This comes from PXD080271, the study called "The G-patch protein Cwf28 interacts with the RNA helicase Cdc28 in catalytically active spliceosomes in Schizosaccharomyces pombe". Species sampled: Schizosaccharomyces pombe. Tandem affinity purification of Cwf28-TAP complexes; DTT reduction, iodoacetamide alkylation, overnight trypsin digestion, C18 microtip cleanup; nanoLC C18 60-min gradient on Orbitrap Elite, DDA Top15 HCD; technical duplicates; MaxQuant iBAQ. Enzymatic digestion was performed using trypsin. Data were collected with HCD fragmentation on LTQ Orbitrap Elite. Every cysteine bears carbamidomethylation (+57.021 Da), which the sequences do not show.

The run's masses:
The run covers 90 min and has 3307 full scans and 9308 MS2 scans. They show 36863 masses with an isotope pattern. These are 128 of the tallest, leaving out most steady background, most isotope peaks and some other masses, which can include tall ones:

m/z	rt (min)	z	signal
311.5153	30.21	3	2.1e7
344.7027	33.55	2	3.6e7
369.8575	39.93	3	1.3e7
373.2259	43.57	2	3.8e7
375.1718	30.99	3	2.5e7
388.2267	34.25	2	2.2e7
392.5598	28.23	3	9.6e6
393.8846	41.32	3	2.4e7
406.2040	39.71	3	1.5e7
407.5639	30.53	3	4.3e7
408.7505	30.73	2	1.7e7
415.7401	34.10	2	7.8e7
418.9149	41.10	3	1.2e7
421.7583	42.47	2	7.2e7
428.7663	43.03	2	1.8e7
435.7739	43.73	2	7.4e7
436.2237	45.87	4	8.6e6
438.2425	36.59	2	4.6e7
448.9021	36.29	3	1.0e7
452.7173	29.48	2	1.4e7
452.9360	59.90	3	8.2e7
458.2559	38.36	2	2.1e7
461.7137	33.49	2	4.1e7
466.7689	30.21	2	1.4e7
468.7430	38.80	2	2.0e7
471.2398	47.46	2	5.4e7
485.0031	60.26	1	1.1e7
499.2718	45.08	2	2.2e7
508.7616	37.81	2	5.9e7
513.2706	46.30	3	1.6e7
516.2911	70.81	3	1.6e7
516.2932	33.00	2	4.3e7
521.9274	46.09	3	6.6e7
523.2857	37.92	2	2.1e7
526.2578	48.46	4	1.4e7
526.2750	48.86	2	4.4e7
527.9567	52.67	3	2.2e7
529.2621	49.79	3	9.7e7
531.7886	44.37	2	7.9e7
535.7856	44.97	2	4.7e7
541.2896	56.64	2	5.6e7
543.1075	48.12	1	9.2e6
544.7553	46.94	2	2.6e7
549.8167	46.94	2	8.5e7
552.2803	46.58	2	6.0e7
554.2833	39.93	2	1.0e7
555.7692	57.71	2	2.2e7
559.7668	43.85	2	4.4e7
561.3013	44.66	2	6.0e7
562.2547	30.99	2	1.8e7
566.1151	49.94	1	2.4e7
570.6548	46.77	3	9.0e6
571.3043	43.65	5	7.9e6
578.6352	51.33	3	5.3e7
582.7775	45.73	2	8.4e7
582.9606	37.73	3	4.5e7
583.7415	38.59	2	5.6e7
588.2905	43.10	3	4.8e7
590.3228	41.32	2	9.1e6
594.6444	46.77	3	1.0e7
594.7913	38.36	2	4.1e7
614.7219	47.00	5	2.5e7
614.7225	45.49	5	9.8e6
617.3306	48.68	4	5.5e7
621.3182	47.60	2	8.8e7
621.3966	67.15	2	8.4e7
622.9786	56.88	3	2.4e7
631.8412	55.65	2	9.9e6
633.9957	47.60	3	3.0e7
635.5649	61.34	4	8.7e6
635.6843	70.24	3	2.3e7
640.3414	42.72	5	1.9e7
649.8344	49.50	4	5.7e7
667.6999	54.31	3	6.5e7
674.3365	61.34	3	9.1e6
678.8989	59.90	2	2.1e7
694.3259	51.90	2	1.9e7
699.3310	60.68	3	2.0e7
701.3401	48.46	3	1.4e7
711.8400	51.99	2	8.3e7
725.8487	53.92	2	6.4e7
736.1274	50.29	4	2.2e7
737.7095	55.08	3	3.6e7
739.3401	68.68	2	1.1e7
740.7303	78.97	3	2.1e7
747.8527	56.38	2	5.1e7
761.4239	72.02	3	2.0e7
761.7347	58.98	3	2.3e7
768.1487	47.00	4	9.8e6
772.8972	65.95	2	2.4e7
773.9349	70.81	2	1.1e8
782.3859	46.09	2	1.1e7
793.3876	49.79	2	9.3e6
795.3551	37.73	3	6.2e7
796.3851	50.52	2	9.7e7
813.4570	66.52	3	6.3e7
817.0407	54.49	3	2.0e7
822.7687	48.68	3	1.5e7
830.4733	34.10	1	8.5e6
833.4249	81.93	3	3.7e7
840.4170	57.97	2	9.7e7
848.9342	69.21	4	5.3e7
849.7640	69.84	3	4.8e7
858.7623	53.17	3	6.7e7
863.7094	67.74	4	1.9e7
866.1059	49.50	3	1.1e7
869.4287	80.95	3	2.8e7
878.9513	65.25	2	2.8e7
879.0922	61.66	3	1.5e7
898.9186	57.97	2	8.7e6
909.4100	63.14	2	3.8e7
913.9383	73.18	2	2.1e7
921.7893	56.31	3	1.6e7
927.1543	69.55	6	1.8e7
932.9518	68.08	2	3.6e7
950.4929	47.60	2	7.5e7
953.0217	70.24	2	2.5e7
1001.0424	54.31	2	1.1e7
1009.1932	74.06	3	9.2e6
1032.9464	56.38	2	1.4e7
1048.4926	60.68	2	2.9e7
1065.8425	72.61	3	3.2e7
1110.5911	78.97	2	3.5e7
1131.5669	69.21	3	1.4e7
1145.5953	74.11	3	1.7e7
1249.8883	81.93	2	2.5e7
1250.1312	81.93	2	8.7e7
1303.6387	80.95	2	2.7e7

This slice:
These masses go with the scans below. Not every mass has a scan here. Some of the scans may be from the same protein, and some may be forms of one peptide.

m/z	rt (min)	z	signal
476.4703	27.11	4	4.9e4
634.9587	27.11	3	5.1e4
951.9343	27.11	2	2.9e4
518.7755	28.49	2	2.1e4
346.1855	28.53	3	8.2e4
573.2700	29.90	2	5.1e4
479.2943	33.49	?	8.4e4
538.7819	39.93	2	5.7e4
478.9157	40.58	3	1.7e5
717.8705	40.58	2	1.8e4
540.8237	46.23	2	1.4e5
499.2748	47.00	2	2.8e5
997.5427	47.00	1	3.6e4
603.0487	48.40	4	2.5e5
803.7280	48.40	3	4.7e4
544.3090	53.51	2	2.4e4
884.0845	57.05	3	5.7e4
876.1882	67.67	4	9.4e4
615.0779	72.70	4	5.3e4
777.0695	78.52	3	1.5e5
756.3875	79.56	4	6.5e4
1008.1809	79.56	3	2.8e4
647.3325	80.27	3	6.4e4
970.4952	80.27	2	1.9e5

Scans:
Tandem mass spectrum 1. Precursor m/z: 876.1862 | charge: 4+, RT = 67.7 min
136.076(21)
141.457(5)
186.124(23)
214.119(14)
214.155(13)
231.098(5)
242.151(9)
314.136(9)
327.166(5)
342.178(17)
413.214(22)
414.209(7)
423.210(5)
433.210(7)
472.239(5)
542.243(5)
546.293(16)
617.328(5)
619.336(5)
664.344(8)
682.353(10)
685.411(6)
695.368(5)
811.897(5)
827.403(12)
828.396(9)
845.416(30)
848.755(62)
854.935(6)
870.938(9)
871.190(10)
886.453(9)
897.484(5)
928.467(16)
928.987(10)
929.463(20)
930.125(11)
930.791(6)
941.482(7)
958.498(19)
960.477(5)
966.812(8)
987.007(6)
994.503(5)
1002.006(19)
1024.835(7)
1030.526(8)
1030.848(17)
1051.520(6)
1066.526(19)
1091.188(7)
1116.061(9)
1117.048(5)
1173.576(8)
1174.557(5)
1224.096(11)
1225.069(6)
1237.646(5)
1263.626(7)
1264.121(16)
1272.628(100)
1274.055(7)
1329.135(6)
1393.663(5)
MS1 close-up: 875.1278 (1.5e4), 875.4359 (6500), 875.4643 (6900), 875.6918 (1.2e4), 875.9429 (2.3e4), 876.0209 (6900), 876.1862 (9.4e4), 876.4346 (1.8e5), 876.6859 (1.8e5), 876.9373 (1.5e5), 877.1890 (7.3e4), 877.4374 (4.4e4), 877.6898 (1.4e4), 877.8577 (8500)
Annotated peaks: y_5 = 685.411 | y_7 = 897.484 | y_10++ = 619.336 | y_14++ = 854.935 | y_15++ = 928.467 | y_16++ = 1002.006 | y_17++ = 1066.526 | y_18++ = 1116.061 | y_19++ = 1173.576 | y_20++ = 1224.096 | y_21++ = 1272.628 | y_21+++ = 848.755 | y_22+++ = 886.453 | y_26+++ = 1030.526 | b_2 = 214.119 | b_3 = 342.178 | b_4 = 413.214 | b_7 = 682.353 | b_8 = 845.416 | b_9 = 958.498 | y_21-H2O++ = 1263.626 | y_21-NH3++ = 1264.121 | b_7-H2O = 664.344 | b_8-H2O = 827.403 | b_8-NH3 = 828.396 | b_9-NH3 = 941.482 | a_2 = 186.124 | PTD internal = 314.136 | PATY internal = 433.210 | PTDVE internal = 542.243 | PATYI internal = 546.293 | Imm-Y = 136.076
Interpretation: NVQAPATYIPTDVEFFDINEPDKPDLHFLR, 0.99
Source protein: Serine/threonine-protein phosphatase 2B catalytic subunit (ppb1, Q12705)

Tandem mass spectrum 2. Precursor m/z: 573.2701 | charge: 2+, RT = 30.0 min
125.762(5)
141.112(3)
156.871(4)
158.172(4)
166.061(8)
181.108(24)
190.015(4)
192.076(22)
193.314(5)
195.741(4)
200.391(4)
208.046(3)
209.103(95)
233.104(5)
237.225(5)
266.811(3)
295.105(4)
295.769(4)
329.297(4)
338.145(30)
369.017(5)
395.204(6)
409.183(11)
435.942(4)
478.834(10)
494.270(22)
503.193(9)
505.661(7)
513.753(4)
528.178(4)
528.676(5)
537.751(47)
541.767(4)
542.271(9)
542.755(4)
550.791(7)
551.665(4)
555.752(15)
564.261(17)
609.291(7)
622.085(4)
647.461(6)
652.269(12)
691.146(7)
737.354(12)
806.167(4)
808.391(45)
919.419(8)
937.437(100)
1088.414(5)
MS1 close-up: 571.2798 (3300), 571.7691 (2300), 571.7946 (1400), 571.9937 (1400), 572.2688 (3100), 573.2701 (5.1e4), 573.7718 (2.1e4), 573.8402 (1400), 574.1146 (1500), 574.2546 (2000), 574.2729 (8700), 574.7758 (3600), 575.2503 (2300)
Annotated peaks: y_3 = 395.204 | y_4 = 494.270 | y_5 = 609.291 | y_6 = 737.354 | y_7 = 808.391 | y_8 = 937.437 | y_9++ = 537.751 | b_2 = 209.103 | b_3 = 338.145 | b_4 = 409.183 | b_6 = 652.269 | y_8-H2O = 919.419 | a_2 = 181.108 | precursor-H2O++ = 564.261
Interpretation: AHEAQDVGYR, 0.99
Source protein: Serine/threonine-protein phosphatase 2B catalytic subunit (ppb1, Q12705)

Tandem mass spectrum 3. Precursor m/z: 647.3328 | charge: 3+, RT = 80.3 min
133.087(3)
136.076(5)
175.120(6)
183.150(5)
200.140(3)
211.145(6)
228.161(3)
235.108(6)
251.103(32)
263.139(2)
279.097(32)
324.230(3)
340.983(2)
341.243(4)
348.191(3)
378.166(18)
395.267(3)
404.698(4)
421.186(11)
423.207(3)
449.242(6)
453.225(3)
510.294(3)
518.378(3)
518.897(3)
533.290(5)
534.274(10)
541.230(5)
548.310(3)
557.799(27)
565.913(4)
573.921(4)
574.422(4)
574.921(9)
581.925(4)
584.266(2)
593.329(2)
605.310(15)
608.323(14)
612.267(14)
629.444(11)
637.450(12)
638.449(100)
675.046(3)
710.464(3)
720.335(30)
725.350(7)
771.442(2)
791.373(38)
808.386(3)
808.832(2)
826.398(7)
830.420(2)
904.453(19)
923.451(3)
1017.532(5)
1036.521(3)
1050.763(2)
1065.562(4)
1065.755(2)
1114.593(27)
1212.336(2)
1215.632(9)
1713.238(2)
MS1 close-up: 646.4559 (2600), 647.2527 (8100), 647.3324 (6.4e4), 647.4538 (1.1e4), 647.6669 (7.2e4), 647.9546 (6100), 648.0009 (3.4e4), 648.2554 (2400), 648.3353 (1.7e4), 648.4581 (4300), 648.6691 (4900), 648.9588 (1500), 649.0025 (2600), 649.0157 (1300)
Annotated peaks: y_1 = 175.120 | y_3 = 421.186 | y_4 = 534.274 | y_5 = 605.310 | y_6 = 720.335 | y_7 = 791.373 | y_8 = 904.453 | y_9 = 1017.532 | y_10 = 1114.593 | y_10++ = 557.799 | y_11 = 1215.632 | y_11++ = 608.323 | b_2 = 279.097 | b_3 = 378.166 | b_4 = 541.230 | b_5 = 612.267 | b_6 = 725.350 | b_7 = 826.398 | b_8 = 923.451 | b_7-H2O = 808.386 | a_2 = 251.103 | PL-CO internal = 183.150 | PL internal = 211.145 | YA internal = 235.108 | YV internal = 263.139 | PLL internal = 324.230 | YAI internal = 348.191 | PLLA internal = 395.267 | YAIT internal = 449.242 | PLLAD internal = 510.294 | Imm-Y = 136.076
Interpretation: DYVYAITPLLADALMDR, 0.99
Source protein: U2 snRNP component prp10 (prp10, Q10178)

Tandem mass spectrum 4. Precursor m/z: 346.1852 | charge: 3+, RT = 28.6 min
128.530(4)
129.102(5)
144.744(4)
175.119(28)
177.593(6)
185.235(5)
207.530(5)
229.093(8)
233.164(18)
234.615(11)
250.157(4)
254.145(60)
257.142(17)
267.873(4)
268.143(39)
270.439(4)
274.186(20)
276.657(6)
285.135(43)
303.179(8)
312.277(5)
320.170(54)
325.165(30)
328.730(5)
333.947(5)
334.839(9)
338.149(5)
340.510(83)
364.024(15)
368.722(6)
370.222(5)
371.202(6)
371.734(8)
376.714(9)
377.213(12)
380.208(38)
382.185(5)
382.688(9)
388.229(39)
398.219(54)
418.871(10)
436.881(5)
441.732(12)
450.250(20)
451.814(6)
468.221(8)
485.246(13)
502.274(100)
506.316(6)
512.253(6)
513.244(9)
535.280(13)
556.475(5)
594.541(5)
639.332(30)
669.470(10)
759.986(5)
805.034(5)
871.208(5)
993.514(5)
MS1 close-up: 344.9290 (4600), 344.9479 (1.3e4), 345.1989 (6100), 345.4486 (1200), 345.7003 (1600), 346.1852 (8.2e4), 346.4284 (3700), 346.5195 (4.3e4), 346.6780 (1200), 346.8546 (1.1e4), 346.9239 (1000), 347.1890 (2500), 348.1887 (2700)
Annotated peaks: y_1 = 175.119 | y_2 = 274.186 | y_3 = 388.229 | y_4 = 502.274 | y_5 = 639.332 | y_5++ = 320.170 | y_6++ = 376.714 | y_7++ = 450.250 | b_2 = 285.135 | b_3 = 398.219 | b_4 = 535.280 | b_4++ = 268.143 | b_5++ = 325.165 | b_6++ = 382.185 | y_3-NH3 = 371.202 | y_4-NH3 = 485.246 | y_7-NH3++ = 441.732 | b_3-H2O = 380.208 | a_2 = 257.142 | a_3 = 370.222 | precursor-NH3+++ = 340.510 | NN internal = 229.093
Interpretation: HFIHNNVR, 0.99
Source protein: Serine/threonine-protein phosphatase 2B catalytic subunit (ppb1, Q12705)

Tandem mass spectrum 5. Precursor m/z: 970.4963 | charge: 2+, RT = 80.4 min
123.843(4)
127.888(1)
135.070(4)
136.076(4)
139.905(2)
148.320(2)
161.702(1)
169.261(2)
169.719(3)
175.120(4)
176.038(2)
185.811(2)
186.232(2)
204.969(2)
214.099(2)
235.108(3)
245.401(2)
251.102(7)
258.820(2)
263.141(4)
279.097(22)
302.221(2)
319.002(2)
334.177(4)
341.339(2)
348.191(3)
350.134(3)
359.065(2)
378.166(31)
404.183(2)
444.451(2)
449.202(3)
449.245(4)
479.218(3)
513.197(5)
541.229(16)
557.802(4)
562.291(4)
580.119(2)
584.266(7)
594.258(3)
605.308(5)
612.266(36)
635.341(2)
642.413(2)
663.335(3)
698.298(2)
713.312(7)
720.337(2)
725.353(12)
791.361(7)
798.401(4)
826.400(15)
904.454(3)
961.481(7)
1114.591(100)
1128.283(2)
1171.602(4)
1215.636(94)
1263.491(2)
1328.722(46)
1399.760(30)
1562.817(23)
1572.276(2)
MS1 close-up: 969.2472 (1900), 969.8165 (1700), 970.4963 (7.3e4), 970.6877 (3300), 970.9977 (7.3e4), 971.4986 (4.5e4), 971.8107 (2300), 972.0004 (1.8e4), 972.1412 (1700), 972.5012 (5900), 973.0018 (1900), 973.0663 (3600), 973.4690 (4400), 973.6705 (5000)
The same neutral mass as scan 3, at another charge and at about the same time. Recurring here: that scan's b_7, y_1, y_5, y_6, y_8, y_10, y_10++ and y_11.
Annotated peaks: y_1 = 175.120 | y_5 = 605.308 | y_6 = 720.337 | y_8 = 904.454 | y_10 = 1114.591 | y_10++ = 557.802 | y_11 = 1215.636 | y_12 = 1328.722 | y_13 = 1399.760 | y_14 = 1562.817 | b_2 = 279.097 | b_3 = 378.166 | b_4 = 541.229 | b_5 = 612.266 | b_6 = 725.353 | b_7 = 826.400 | b_5-H2O = 594.258 | a_2 = 251.102 | a_7 = 798.401 | precursor-H2O++ = 961.481 | YA internal = 235.108 | YV internal = 263.141 | VYA internal = 334.177 | YAI internal = 348.191 | Imm-Y = 136.076
Interpretation: DYVYAITPLLADALMDR, 0.99
Source protein: U2 snRNP component prp10 (prp10, Q10178)

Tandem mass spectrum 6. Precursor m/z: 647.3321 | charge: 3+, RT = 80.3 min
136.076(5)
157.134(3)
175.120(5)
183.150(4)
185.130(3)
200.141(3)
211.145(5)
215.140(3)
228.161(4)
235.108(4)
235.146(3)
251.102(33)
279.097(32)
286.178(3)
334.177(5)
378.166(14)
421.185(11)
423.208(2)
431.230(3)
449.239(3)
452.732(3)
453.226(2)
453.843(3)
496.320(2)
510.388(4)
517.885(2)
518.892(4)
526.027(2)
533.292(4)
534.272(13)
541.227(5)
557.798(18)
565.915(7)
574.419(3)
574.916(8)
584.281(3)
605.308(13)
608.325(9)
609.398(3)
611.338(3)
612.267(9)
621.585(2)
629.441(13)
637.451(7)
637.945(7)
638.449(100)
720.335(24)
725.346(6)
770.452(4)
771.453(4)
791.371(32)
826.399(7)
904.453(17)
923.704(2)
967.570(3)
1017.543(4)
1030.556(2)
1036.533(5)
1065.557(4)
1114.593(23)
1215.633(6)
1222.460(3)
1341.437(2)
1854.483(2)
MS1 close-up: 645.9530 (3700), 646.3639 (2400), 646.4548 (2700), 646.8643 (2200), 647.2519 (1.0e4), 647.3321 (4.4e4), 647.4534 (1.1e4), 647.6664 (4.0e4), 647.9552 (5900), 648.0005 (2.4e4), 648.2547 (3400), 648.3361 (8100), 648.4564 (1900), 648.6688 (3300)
Same precursor as scan 3 and at about the same time. Recurring here: that scan's y_6, y_7, y_8, y_9, y_10, y_10++, y_11 and y_11++.
Annotated peaks: y_1 = 175.120 | y_3 = 421.185 | y_4 = 534.272 | y_5 = 605.308 | y_6 = 720.335 | y_7 = 791.371 | y_8 = 904.453 | y_8++ = 452.732 | y_9 = 1017.543 | y_10 = 1114.593 | y_10++ = 557.798 | y_11 = 1215.633 | y_11++ = 608.325 | b_2 = 279.097 | b_3 = 378.166 | b_4 = 541.227 | b_5 = 612.267 | b_6 = 725.346 | b_7 = 826.399 | b_9 = 1036.533 | a_2 = 251.102 | AI-CO internal = 157.134 | PL-CO internal = 183.150 | AI internal = 185.130 | PL internal = 211.145 | IT internal = 215.140 | YA internal = 235.108 | AIT internal = 286.178 | VYA internal = 334.177 | YAIT internal = 449.239 | Imm-Y = 136.076
Interpretation: DYVYAITPLLADALMDR, 0.99
Source protein: U2 snRNP component prp10 (prp10, Q10178)

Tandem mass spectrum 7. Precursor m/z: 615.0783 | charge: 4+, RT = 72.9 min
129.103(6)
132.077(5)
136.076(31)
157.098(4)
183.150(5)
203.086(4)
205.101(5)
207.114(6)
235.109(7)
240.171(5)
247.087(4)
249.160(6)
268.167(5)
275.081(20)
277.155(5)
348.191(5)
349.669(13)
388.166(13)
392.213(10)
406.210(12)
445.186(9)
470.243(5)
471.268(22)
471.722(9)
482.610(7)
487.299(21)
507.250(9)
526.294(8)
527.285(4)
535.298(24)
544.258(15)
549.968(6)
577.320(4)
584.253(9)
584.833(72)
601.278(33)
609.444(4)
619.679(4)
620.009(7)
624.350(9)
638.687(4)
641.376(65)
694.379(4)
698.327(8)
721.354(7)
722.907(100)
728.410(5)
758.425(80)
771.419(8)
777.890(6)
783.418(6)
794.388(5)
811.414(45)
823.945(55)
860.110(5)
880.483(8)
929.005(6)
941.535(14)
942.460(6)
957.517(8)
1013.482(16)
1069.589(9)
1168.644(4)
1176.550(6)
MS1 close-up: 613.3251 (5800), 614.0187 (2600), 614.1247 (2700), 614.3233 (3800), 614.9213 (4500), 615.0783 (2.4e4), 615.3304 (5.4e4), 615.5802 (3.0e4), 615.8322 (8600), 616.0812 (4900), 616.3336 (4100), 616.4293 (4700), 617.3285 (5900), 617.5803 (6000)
Annotated peaks: y_4 = 487.299 | y_5 = 624.350 | y_6 = 771.419 | y_8 = 941.535 | y_8++ = 471.268 | y_9 = 1069.589 | y_9++ = 535.298 | y_10 = 1168.644 | y_10++ = 584.833 | y_11++ = 641.376 | y_12++ = 722.907 | y_13++ = 758.425 | y_14++ = 823.945 | y_15++ = 880.483 | y_16++ = 929.005 | y_16+++ = 619.679 | y_17++ = 957.517 | y_17+++ = 638.687 | y_20+++ = 728.410 | b_2 = 275.081 | b_3 = 388.166 | b_4 = 445.186 | b_5 = 544.258 | b_6 = 601.278 | b_7 = 698.327 | b_8 = 811.414 | b_9 = 942.460 | b_10 = 1013.482 | b_11 = 1176.550 | y_1-H2O = 129.103 | y_9-H2O++ = 526.294 | b_6-NH3 = 584.253 | b_8-NH3 = 794.388 | a_2 = 247.087 | a_8 = 783.418 | GV internal = 157.098 | MA internal = 203.086 | AY-CO internal = 207.114 | AY internal = 235.109 | YL-CO internal = 249.160 | GPI internal = 268.167 | YL internal = 277.155 | AYL internal = 348.191 | Imm-Y = 136.076 | y_16+++ M+1 = 620.009
Interpretation: NCIGVGPIMAYLVQGLFHPSRK, 0.99
Source protein: U2 snRNP component prp10 (prp10, Q10178)

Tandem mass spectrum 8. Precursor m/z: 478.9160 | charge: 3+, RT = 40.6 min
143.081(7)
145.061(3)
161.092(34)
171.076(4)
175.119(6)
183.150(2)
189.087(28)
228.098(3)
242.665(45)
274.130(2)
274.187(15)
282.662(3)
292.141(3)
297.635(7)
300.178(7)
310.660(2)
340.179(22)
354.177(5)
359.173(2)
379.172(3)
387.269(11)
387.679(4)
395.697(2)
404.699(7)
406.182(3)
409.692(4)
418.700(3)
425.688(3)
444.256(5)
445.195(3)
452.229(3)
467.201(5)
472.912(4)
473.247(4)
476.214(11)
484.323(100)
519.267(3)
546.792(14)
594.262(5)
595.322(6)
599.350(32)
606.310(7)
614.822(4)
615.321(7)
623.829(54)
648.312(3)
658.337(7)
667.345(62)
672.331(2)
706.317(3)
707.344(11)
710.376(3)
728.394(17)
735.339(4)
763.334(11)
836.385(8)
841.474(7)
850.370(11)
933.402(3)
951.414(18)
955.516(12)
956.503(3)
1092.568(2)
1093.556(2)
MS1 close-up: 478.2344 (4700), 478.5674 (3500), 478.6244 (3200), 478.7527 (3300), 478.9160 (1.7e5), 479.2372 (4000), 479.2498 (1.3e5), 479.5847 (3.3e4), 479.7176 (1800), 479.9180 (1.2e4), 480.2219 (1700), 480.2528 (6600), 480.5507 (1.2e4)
Annotated peaks: y_1 = 175.119 | y_2 = 274.187 | y_3 = 387.269 | y_4 = 484.323 | y_4++ = 242.665 | y_5 = 599.350 | y_5++ = 300.178 | y_6 = 728.394 | y_7 = 841.474 | y_8 = 955.516 | y_9 = 1092.568 | y_9++ = 546.792 | y_10++ = 595.322 | y_11++ = 623.829 | y_12++ = 667.345 | b_2 = 189.087 | b_6 = 594.262 | b_6++ = 297.635 | b_7 = 707.344 | b_7++ = 354.177 | b_8 = 836.385 | b_8++ = 418.700 | b_9 = 951.414 | b_9++ = 476.214 | y_6-H2O = 710.376 | y_11-H2O++ = 614.822 | y_11-NH3++ = 615.321 | y_12-H2O++ = 658.337 | b_2-H2O = 171.076 | b_3-H2O = 228.098 | b_8-H2O++ = 409.692 | b_9-H2O = 933.402 | b_9-H2O++ = 467.201 | a_2 = 161.092 | precursor-H2O+++ = 472.912 | SG internal = 145.061 | GPH internal = 292.141 | SGPH internal = 379.172 | GPHN internal = 406.182 | PHNLED internal = 706.317 | precursor-H2O+++ M+1 = 473.247
Interpretation: TSGPHNLEDPIVR, 0.99
Source protein: Serine/threonine-protein phosphatase 2B catalytic subunit (ppb1, Q12705)

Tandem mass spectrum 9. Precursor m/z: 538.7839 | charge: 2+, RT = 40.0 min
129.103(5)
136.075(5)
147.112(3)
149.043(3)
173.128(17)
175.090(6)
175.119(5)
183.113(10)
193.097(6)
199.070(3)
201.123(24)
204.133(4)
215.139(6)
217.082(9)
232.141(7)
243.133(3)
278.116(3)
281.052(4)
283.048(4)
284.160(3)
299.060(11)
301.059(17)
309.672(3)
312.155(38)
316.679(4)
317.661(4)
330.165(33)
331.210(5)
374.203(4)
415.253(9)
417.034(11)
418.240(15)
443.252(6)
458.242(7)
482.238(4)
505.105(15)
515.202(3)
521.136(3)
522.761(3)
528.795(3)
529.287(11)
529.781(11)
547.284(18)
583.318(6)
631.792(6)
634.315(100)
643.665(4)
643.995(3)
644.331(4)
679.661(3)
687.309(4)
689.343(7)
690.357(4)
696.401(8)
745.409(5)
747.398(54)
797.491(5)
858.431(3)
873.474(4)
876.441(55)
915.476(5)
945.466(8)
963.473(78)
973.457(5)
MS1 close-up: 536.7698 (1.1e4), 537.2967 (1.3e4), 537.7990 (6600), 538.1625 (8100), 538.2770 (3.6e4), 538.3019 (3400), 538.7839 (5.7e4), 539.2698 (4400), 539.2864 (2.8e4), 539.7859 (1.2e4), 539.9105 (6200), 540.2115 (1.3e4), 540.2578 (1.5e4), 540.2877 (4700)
Annotated peaks: y_1 = 175.119 | y_2 = 232.141 | y_3 = 331.210 | y_4 = 418.240 | y_5 = 547.284 | y_6 = 634.315 | y_6++ = 317.661 | y_7 = 747.398 | y_7++ = 374.203 | y_8 = 876.441 | y_9 = 963.473 | y_9++ = 482.238 | b_2 = 201.123 | b_3 = 330.165 | b_4 = 443.252 | y_8-H2O = 858.431 | y_9-H2O = 945.466 | b_2-H2O = 183.113 | b_3-H2O = 312.155 | a_2 = 173.128 | a_4 = 415.253 | precursor-H2O++ = 529.781 | SE-H2O internal = 199.070 | EI-CO internal = 215.139 | SE internal = 217.082 | EI internal = 243.133
Interpretation: ISEISESVGR, 0.99
Source protein: Uncharacterized protein C736.07c (SPCC736.07c, O74953)

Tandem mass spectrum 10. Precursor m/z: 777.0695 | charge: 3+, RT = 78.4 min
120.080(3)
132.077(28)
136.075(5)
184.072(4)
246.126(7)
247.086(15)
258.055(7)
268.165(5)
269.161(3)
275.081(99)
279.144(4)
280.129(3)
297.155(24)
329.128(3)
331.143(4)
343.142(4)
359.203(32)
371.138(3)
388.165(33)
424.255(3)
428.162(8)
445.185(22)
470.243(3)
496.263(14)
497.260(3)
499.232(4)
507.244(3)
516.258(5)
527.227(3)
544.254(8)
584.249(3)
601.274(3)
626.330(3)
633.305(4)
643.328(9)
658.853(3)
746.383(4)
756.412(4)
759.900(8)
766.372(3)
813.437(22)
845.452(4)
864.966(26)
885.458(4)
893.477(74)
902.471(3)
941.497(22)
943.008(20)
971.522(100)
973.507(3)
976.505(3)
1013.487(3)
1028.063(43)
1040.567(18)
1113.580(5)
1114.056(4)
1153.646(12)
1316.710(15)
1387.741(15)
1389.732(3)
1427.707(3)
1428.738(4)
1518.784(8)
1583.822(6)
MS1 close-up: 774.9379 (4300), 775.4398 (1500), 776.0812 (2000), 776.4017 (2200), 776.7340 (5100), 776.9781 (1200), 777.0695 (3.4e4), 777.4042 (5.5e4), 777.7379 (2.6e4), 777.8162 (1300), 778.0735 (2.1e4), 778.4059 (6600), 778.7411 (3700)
Against scan 7, this peptide measures about 128.10 Da lighter. Shared peaks include that scan's b_2, b_3, b_4, b_5, b_6 and b_10. Moved by the same mass: scan 7's y_4 to 359.203 (y_3 here), y_5 to 496.263 (y_4 here), y_6 to 643.328 (y_5 here), y_8 to 813.437 (y_7 here), y_9 to 941.497 (y_8 here).
Annotated peaks: y_3 = 359.203 | y_4 = 496.263 | y_5 = 643.328 | y_6 = 756.412 | y_7 = 813.437 | y_8 = 941.497 | y_9 = 1040.567 | y_10 = 1153.646 | y_11 = 1316.710 | y_11++ = 658.853 | y_12 = 1387.741 | y_13 = 1518.784 | y_13++ = 759.900 | y_15++ = 864.966 | y_16++ = 893.477 | y_17++ = 943.008 | y_18++ = 971.522 | y_19++ = 1028.063 | b_2 = 275.081 | b_3 = 388.165 | b_4 = 445.185 | b_5 = 544.254 | b_6 = 601.274 | b_10 = 1013.487 | b_2-NH3 = 258.055 | b_3-NH3 = 371.138 | b_4-NH3 = 428.162 | b_5-NH3 = 527.227 | b_6-NH3 = 584.249 | a_2 = 247.086 | a_5 = 516.258 | GPI internal = 268.165 | CIG internal = 331.143 | Imm-F = 120.080 | Imm-Y = 136.075
Interpretation: NCIGVGPIMAYLVQGLFHPSR, 0.99
Source protein: U2 snRNP component prp10 (prp10, Q10178)

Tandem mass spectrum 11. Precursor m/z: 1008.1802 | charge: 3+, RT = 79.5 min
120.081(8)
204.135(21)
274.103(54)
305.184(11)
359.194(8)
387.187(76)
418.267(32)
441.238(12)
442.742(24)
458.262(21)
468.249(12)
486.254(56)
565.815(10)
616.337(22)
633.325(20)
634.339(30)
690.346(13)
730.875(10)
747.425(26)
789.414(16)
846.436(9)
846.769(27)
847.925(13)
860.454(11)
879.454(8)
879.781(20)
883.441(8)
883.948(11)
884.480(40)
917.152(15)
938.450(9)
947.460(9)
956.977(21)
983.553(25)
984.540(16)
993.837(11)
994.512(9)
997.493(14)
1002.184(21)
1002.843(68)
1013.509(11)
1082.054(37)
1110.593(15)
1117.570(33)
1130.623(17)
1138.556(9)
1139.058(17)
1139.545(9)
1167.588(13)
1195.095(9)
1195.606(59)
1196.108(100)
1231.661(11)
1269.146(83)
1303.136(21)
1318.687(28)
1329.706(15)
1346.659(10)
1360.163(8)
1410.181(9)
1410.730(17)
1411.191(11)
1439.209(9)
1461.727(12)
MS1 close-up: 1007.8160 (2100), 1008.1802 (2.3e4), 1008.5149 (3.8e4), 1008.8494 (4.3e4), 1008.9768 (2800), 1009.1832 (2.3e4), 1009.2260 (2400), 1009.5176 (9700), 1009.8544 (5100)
Annotated peaks: y_2 = 204.135 | y_3 = 305.184 | y_4 = 418.267 | y_6 = 634.339 | y_7 = 747.425 | y_8 = 884.480 | y_8++ = 442.742 | y_9 = 983.553 | y_10 = 1130.623 | y_10++ = 565.815 | y_11 = 1231.661 | y_11++ = 616.337 | y_13++ = 730.875 | y_15++ = 847.925 | y_16++ = 883.441 | y_17++ = 956.977 | y_18++ = 1013.509 | y_19++ = 1082.054 | y_20++ = 1117.570 | y_22++ = 1195.606 | y_23++ = 1269.146 | y_24++ = 1318.687 | y_25+++ = 917.152 | b_3 = 274.103 | b_4 = 387.187 | b_5 = 486.254 | b_6 = 633.325 | b_7 = 690.346 | b_8 = 789.414 | b_9 = 860.454 | b_10 = 997.493 | b_11 = 1110.593 | b_21++ = 1138.556 | b_22++ = 1195.095 | b_24++ = 1303.136 | b_26++ = 1410.181 | b_5-H2O = 468.249 | b_18-NH3++ = 938.450 | a_4 = 359.194 | a_5 = 458.262 | precursor-H2O+++ = 1002.184 | Imm-F = 120.081 | y_16++ M+1 = 883.948 | b_21++ M+1 = 1139.058 | y_22++ M+1 = 1196.108
Interpretation: SGELVFGVAHIFASFNDTFVHITDLTGK, 0.99
Source protein: Small ribosomal subunit protein uS11A (rps1401, P0CT56)

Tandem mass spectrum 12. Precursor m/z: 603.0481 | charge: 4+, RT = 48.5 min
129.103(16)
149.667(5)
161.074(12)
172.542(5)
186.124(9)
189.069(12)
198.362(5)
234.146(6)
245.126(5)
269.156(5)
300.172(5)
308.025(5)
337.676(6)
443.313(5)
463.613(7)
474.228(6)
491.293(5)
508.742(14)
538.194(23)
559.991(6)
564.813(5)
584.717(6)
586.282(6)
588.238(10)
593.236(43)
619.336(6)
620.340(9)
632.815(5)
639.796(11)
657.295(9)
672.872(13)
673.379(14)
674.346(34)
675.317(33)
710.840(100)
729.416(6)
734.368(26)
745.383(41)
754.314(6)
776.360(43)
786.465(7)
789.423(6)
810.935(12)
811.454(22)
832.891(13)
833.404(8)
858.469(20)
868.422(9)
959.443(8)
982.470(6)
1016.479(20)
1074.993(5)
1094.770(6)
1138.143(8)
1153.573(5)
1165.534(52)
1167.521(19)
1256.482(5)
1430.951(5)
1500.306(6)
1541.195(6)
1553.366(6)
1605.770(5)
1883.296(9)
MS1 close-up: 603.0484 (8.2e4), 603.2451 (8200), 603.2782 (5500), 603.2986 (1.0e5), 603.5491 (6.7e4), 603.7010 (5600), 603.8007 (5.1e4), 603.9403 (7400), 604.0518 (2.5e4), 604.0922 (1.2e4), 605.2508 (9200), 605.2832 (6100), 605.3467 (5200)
Annotated peaks: y_7 = 674.346 | y_7++ = 337.676 | y_8 = 745.383 | y_9 = 858.469 | b_11++ = 639.796 | b_12++ = 675.317 | b_13++ = 710.840 | b_13+++ = 474.228 | b_14++ = 776.360 | b_15++ = 832.891 | b_16++ = 868.422 | y_1-H2O = 129.103 | y_6-NH3 = 586.282 | b_18-NH3++ = 959.443 | b_19-H2O++ = 1016.479
Interpretation: VKTDRDESSPYAAMLAAQDAAAK, 0.90
Source protein: Small ribosomal subunit protein uS11A (rps1401, P0CT56)

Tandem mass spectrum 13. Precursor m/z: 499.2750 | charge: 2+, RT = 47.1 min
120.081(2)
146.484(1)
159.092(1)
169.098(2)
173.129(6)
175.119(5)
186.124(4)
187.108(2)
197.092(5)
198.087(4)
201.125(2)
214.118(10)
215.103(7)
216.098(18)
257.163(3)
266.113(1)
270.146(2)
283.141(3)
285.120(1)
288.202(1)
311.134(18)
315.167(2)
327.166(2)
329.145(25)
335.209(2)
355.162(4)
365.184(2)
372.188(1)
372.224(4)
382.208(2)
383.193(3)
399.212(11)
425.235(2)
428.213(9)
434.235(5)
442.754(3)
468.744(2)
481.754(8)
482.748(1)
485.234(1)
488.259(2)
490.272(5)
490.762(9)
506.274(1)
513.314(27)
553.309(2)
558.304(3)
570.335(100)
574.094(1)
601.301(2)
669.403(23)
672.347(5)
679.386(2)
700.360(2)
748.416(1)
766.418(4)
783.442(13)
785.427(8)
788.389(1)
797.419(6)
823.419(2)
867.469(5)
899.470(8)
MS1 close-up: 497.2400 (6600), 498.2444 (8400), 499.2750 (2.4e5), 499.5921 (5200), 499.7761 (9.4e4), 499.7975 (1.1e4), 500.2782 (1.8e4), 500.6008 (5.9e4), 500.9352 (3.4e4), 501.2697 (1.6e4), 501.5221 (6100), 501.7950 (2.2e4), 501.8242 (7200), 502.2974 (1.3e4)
Annotated peaks: y_1 = 175.119 | y_2 = 288.202 | y_4 = 513.314 | y_4++ = 257.163 | y_5 = 570.335 | y_6 = 669.403 | y_6++ = 335.209 | y_7 = 783.442 | y_8++ = 442.754 | b_2 = 215.103 | b_3 = 329.145 | b_4 = 428.213 | b_5 = 485.234 | y_5-NH3 = 553.309 | y_7-NH3 = 766.418 | y_8-NH3 = 867.469 | y_8-NH3++ = 434.235 | b_2-H2O = 197.092 | b_3-H2O = 311.134 | a_2 = 187.108 | precursor-H2O++ = 490.272 | precursor-NH3++ = 490.762 | TN-H2O internal = 198.087 | TN internal = 216.098 | GPQ internal = 283.141 | TNV internal = 315.167 | TNVG internal = 372.188 | VGPQ internal = 382.208
Interpretation: [Acetyl]-ATNVGPQIR, 0.99
Source protein: Small ribosomal subunit protein uS11A (rps1401, P0CT56)
Looks chimeric with: VNINWPQK [z=2] - b_2 = 214.118 | y_3 = 372.224 | y_4 = 558.304 | y_5 = 672.347 | y_6 = 785.427 | y_7 = 899.470

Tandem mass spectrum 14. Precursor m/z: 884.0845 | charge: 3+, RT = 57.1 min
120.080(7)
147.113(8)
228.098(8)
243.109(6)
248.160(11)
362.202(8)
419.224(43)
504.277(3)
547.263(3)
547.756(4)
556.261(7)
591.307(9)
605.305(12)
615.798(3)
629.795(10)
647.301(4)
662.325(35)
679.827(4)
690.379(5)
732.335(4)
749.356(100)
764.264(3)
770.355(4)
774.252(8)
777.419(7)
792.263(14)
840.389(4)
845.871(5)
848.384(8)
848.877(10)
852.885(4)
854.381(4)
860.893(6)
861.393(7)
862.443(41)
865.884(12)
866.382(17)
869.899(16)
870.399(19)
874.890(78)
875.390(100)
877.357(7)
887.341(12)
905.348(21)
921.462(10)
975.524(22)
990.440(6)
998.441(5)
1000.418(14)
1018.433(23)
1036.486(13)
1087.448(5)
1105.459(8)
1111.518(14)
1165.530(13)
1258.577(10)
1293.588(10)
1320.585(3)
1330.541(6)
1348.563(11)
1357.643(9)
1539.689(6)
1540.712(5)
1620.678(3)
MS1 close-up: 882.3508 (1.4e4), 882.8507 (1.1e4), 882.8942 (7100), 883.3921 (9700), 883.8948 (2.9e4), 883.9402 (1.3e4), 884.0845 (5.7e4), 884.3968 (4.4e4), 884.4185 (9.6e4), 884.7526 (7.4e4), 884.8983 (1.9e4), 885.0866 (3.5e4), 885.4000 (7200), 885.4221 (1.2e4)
Annotated peaks: y_4 = 504.277 | y_5 = 591.307 | y_6 = 690.379 | y_7 = 777.419 | y_9 = 921.462 | y_10 = 1036.486 | y_11 = 1165.530 | y_12 = 1293.588 | y_12++ = 647.301 | y_14++ = 770.355 | b_2 = 243.109 | b_9 = 998.441 | b_10 = 1111.518 | b_10++ = 556.261 | b_11 = 1258.577 | b_11++ = 629.795 | b_12 = 1357.643 | b_10-H2O++ = 547.263 | b_10-NH3++ = 547.756 | Imm-F = 120.080
Interpretation: NQAPSHDFTIFVQEDGSSVSTLDR, 0.99
Source protein: Serine/threonine-protein phosphatase 2B catalytic subunit (ppb1, Q12705)

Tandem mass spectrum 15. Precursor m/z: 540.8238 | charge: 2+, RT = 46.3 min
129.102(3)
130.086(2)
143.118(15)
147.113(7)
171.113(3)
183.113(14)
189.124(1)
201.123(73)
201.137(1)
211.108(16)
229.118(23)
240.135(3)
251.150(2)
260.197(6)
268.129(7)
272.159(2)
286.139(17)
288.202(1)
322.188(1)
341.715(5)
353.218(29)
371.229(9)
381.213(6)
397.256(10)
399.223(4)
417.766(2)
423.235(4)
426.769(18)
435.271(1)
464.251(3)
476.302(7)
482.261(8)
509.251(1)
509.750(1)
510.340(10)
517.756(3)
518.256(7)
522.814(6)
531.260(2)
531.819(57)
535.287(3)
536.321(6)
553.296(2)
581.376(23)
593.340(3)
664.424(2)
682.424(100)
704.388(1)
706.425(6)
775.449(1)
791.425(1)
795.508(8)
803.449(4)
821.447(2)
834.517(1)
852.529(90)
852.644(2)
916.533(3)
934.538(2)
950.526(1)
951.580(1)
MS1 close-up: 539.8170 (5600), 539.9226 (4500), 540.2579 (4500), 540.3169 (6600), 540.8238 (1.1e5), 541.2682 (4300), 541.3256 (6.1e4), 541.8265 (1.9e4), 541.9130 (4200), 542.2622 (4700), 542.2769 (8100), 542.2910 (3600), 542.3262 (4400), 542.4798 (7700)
Annotated peaks: y_1 = 147.113 | y_2 = 260.197 | y_3 = 397.256 | y_4 = 510.340 | y_5 = 581.376 | y_6 = 682.424 | y_6++ = 341.715 | y_7 = 795.508 | y_8 = 852.529 | y_8++ = 426.769 | y_9++ = 476.302 | b_2 = 229.118 | b_3 = 286.139 | b_4 = 399.223 | b_8 = 821.447 | b_9 = 934.538 | y_1-H2O = 129.102 | y_1-NH3 = 130.086 | y_8-H2O = 834.517 | y_8-H2O++ = 417.766 | b_2-H2O = 211.108 | b_3-H2O = 268.129 | b_4-H2O = 381.213 | b_5-H2O = 482.261 | b_6-H2O = 553.296 | b_9-H2O = 916.533 | a_2 = 201.123 | a_4 = 371.229 | precursor-H2O++ = 531.819 | GI-CO internal = 143.118 | GI internal = 171.113 | LH internal = 251.150 | GIT internal = 272.159 | ALH internal = 322.188 | TALH internal = 423.235 | ALHI internal = 435.271
Interpretation: EVGITALHIK, 0.99
Source protein: Small ribosomal subunit protein uS11A (rps1401, P0CT56)

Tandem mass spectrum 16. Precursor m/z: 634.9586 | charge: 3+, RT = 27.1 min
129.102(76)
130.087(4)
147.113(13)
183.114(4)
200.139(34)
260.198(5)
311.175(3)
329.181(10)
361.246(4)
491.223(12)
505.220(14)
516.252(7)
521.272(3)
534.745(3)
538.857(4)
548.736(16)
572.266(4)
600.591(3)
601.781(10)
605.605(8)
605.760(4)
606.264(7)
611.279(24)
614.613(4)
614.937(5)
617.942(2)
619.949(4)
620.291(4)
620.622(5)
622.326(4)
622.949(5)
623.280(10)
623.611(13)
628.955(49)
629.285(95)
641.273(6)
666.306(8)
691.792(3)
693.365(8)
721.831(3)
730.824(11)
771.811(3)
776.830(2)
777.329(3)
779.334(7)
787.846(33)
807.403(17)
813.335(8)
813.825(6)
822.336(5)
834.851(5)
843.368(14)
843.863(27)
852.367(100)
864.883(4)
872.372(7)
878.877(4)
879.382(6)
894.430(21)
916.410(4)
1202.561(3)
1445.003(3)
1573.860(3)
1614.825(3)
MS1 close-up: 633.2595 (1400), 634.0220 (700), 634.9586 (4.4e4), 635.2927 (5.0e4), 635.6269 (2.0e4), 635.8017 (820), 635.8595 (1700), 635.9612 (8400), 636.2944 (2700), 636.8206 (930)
Annotated peaks: y_1 = 147.113 | y_2 = 260.198 | y_3 = 361.246 | y_4 = 521.272 | y_5 = 622.326 | y_6 = 693.365 | y_7 = 807.403 | y_8 = 894.430 | y_9++ = 516.252 | y_11 = 1202.561 | y_11++ = 601.781 | y_12++ = 666.306 | y_13++ = 730.824 | y_14++ = 787.846 | y_15++ = 852.367 | y_16++ = 916.410 | y_16+++ = 611.279 | b_2 = 200.139 | b_3 = 329.181 | b_5 = 572.266 | b_8 = 872.372 | b_9++ = 505.220 | b_10++ = 548.736 | b_11++ = 605.760 | b_12++ = 641.273 | b_13++ = 691.792 | b_14++ = 771.811 | b_15++ = 822.336 | b_16++ = 878.877 | y_1-H2O = 129.102 | y_1-NH3 = 130.087 | y_13-H2O++ = 721.831 | y_14-NH3++ = 779.334 | y_15-H2O++ = 843.368 | y_15-NH3++ = 843.863 | b_2-NH3 = 183.114 | b_3-H2O = 311.175 | b_15-H2O++ = 813.335 | b_15-NH3++ = 813.825 | precursor-H2O+++ = 628.955 | precursor-NH3+++ = 629.285 | b_16++ M+1 = 879.382
Interpretation: AKENEEGNHSNATCTIK, 0.99
Source protein: Uncharacterized protein C736.07c (SPCC736.07c, O74953)

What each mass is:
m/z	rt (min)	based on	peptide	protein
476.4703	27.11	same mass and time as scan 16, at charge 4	AKENEEGNHSNATCTIK	SPCC736.07c
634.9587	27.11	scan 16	AKENEEGNHSNATCTIK	SPCC736.07c
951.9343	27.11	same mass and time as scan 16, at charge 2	AKENEEGNHSNATCTIK	SPCC736.07c
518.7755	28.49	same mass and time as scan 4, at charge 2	HFIHNNVR	ppb1
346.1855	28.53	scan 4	HFIHNNVR	ppb1
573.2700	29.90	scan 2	AHEAQDVGYR	ppb1
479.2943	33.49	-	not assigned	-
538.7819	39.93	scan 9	ISEISESVGR	SPCC736.07c
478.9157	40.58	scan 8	TSGPHNLEDPIVR	ppb1
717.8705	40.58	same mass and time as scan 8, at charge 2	TSGPHNLEDPIVR	ppb1
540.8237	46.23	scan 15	EVGITALHIK	rps1401
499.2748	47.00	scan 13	[Acetyl]-ATNVGPQIR	rps1401
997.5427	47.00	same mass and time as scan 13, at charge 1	[Acetyl]-ATNVGPQIR	rps1401
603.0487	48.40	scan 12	VKTDRDESSPYAAMLAAQDAAAK	rps1401
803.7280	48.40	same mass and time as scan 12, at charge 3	VKTDRDESSPYAAMLAAQDAAAK	rps1401
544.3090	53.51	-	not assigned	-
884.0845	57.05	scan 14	NQAPSHDFTIFVQEDGSSVSTLDR	ppb1
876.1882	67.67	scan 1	NVQAPATYIPTDVEFFDINEPDKPDLHFLR	ppb1
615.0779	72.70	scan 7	NCIGVGPIMAYLVQGLFHPSRK	prp10
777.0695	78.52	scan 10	NCIGVGPIMAYLVQGLFHPSR	prp10
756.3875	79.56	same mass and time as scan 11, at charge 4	SGELVFGVAHIFASFNDTFVHITDLTGK	rps1401
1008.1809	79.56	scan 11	SGELVFGVAHIFASFNDTFVHITDLTGK	rps1401
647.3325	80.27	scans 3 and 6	DYVYAITPLLADALMDR	prp10
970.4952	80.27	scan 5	DYVYAITPLLADALMDR	prp10

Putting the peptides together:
- Scans 1, 2, 4, 8 and 14: 5 peptides of Serine/threonine-protein phosphatase 2B catalytic subunit (ppb1, Q12705). These scans cover residues 2-14, 20-43, 47-76, 276-283 and 309-318 of its 554 residues.
- Scans 3, 5, 6, 7 and 10: 3 peptides of U2 snRNP component prp10 (prp10, Q10178). These scans cover residues 1065-1081 and 1140-1161 of its 1205 residues.
- Scans 9 and 16: 2 peptides of Uncharacterized protein C736.07c (SPCC736.07c, O74953). These scans cover residues 19-28 and 540-556 of its 699 residues.
- Scans 11, 12, 13 and 15: 4 peptides of Small ribosomal subunit protein uS11A (rps1401, P0CT56). These scans cover residues 2-38, 50-72 and 75-84 of its 139 residues.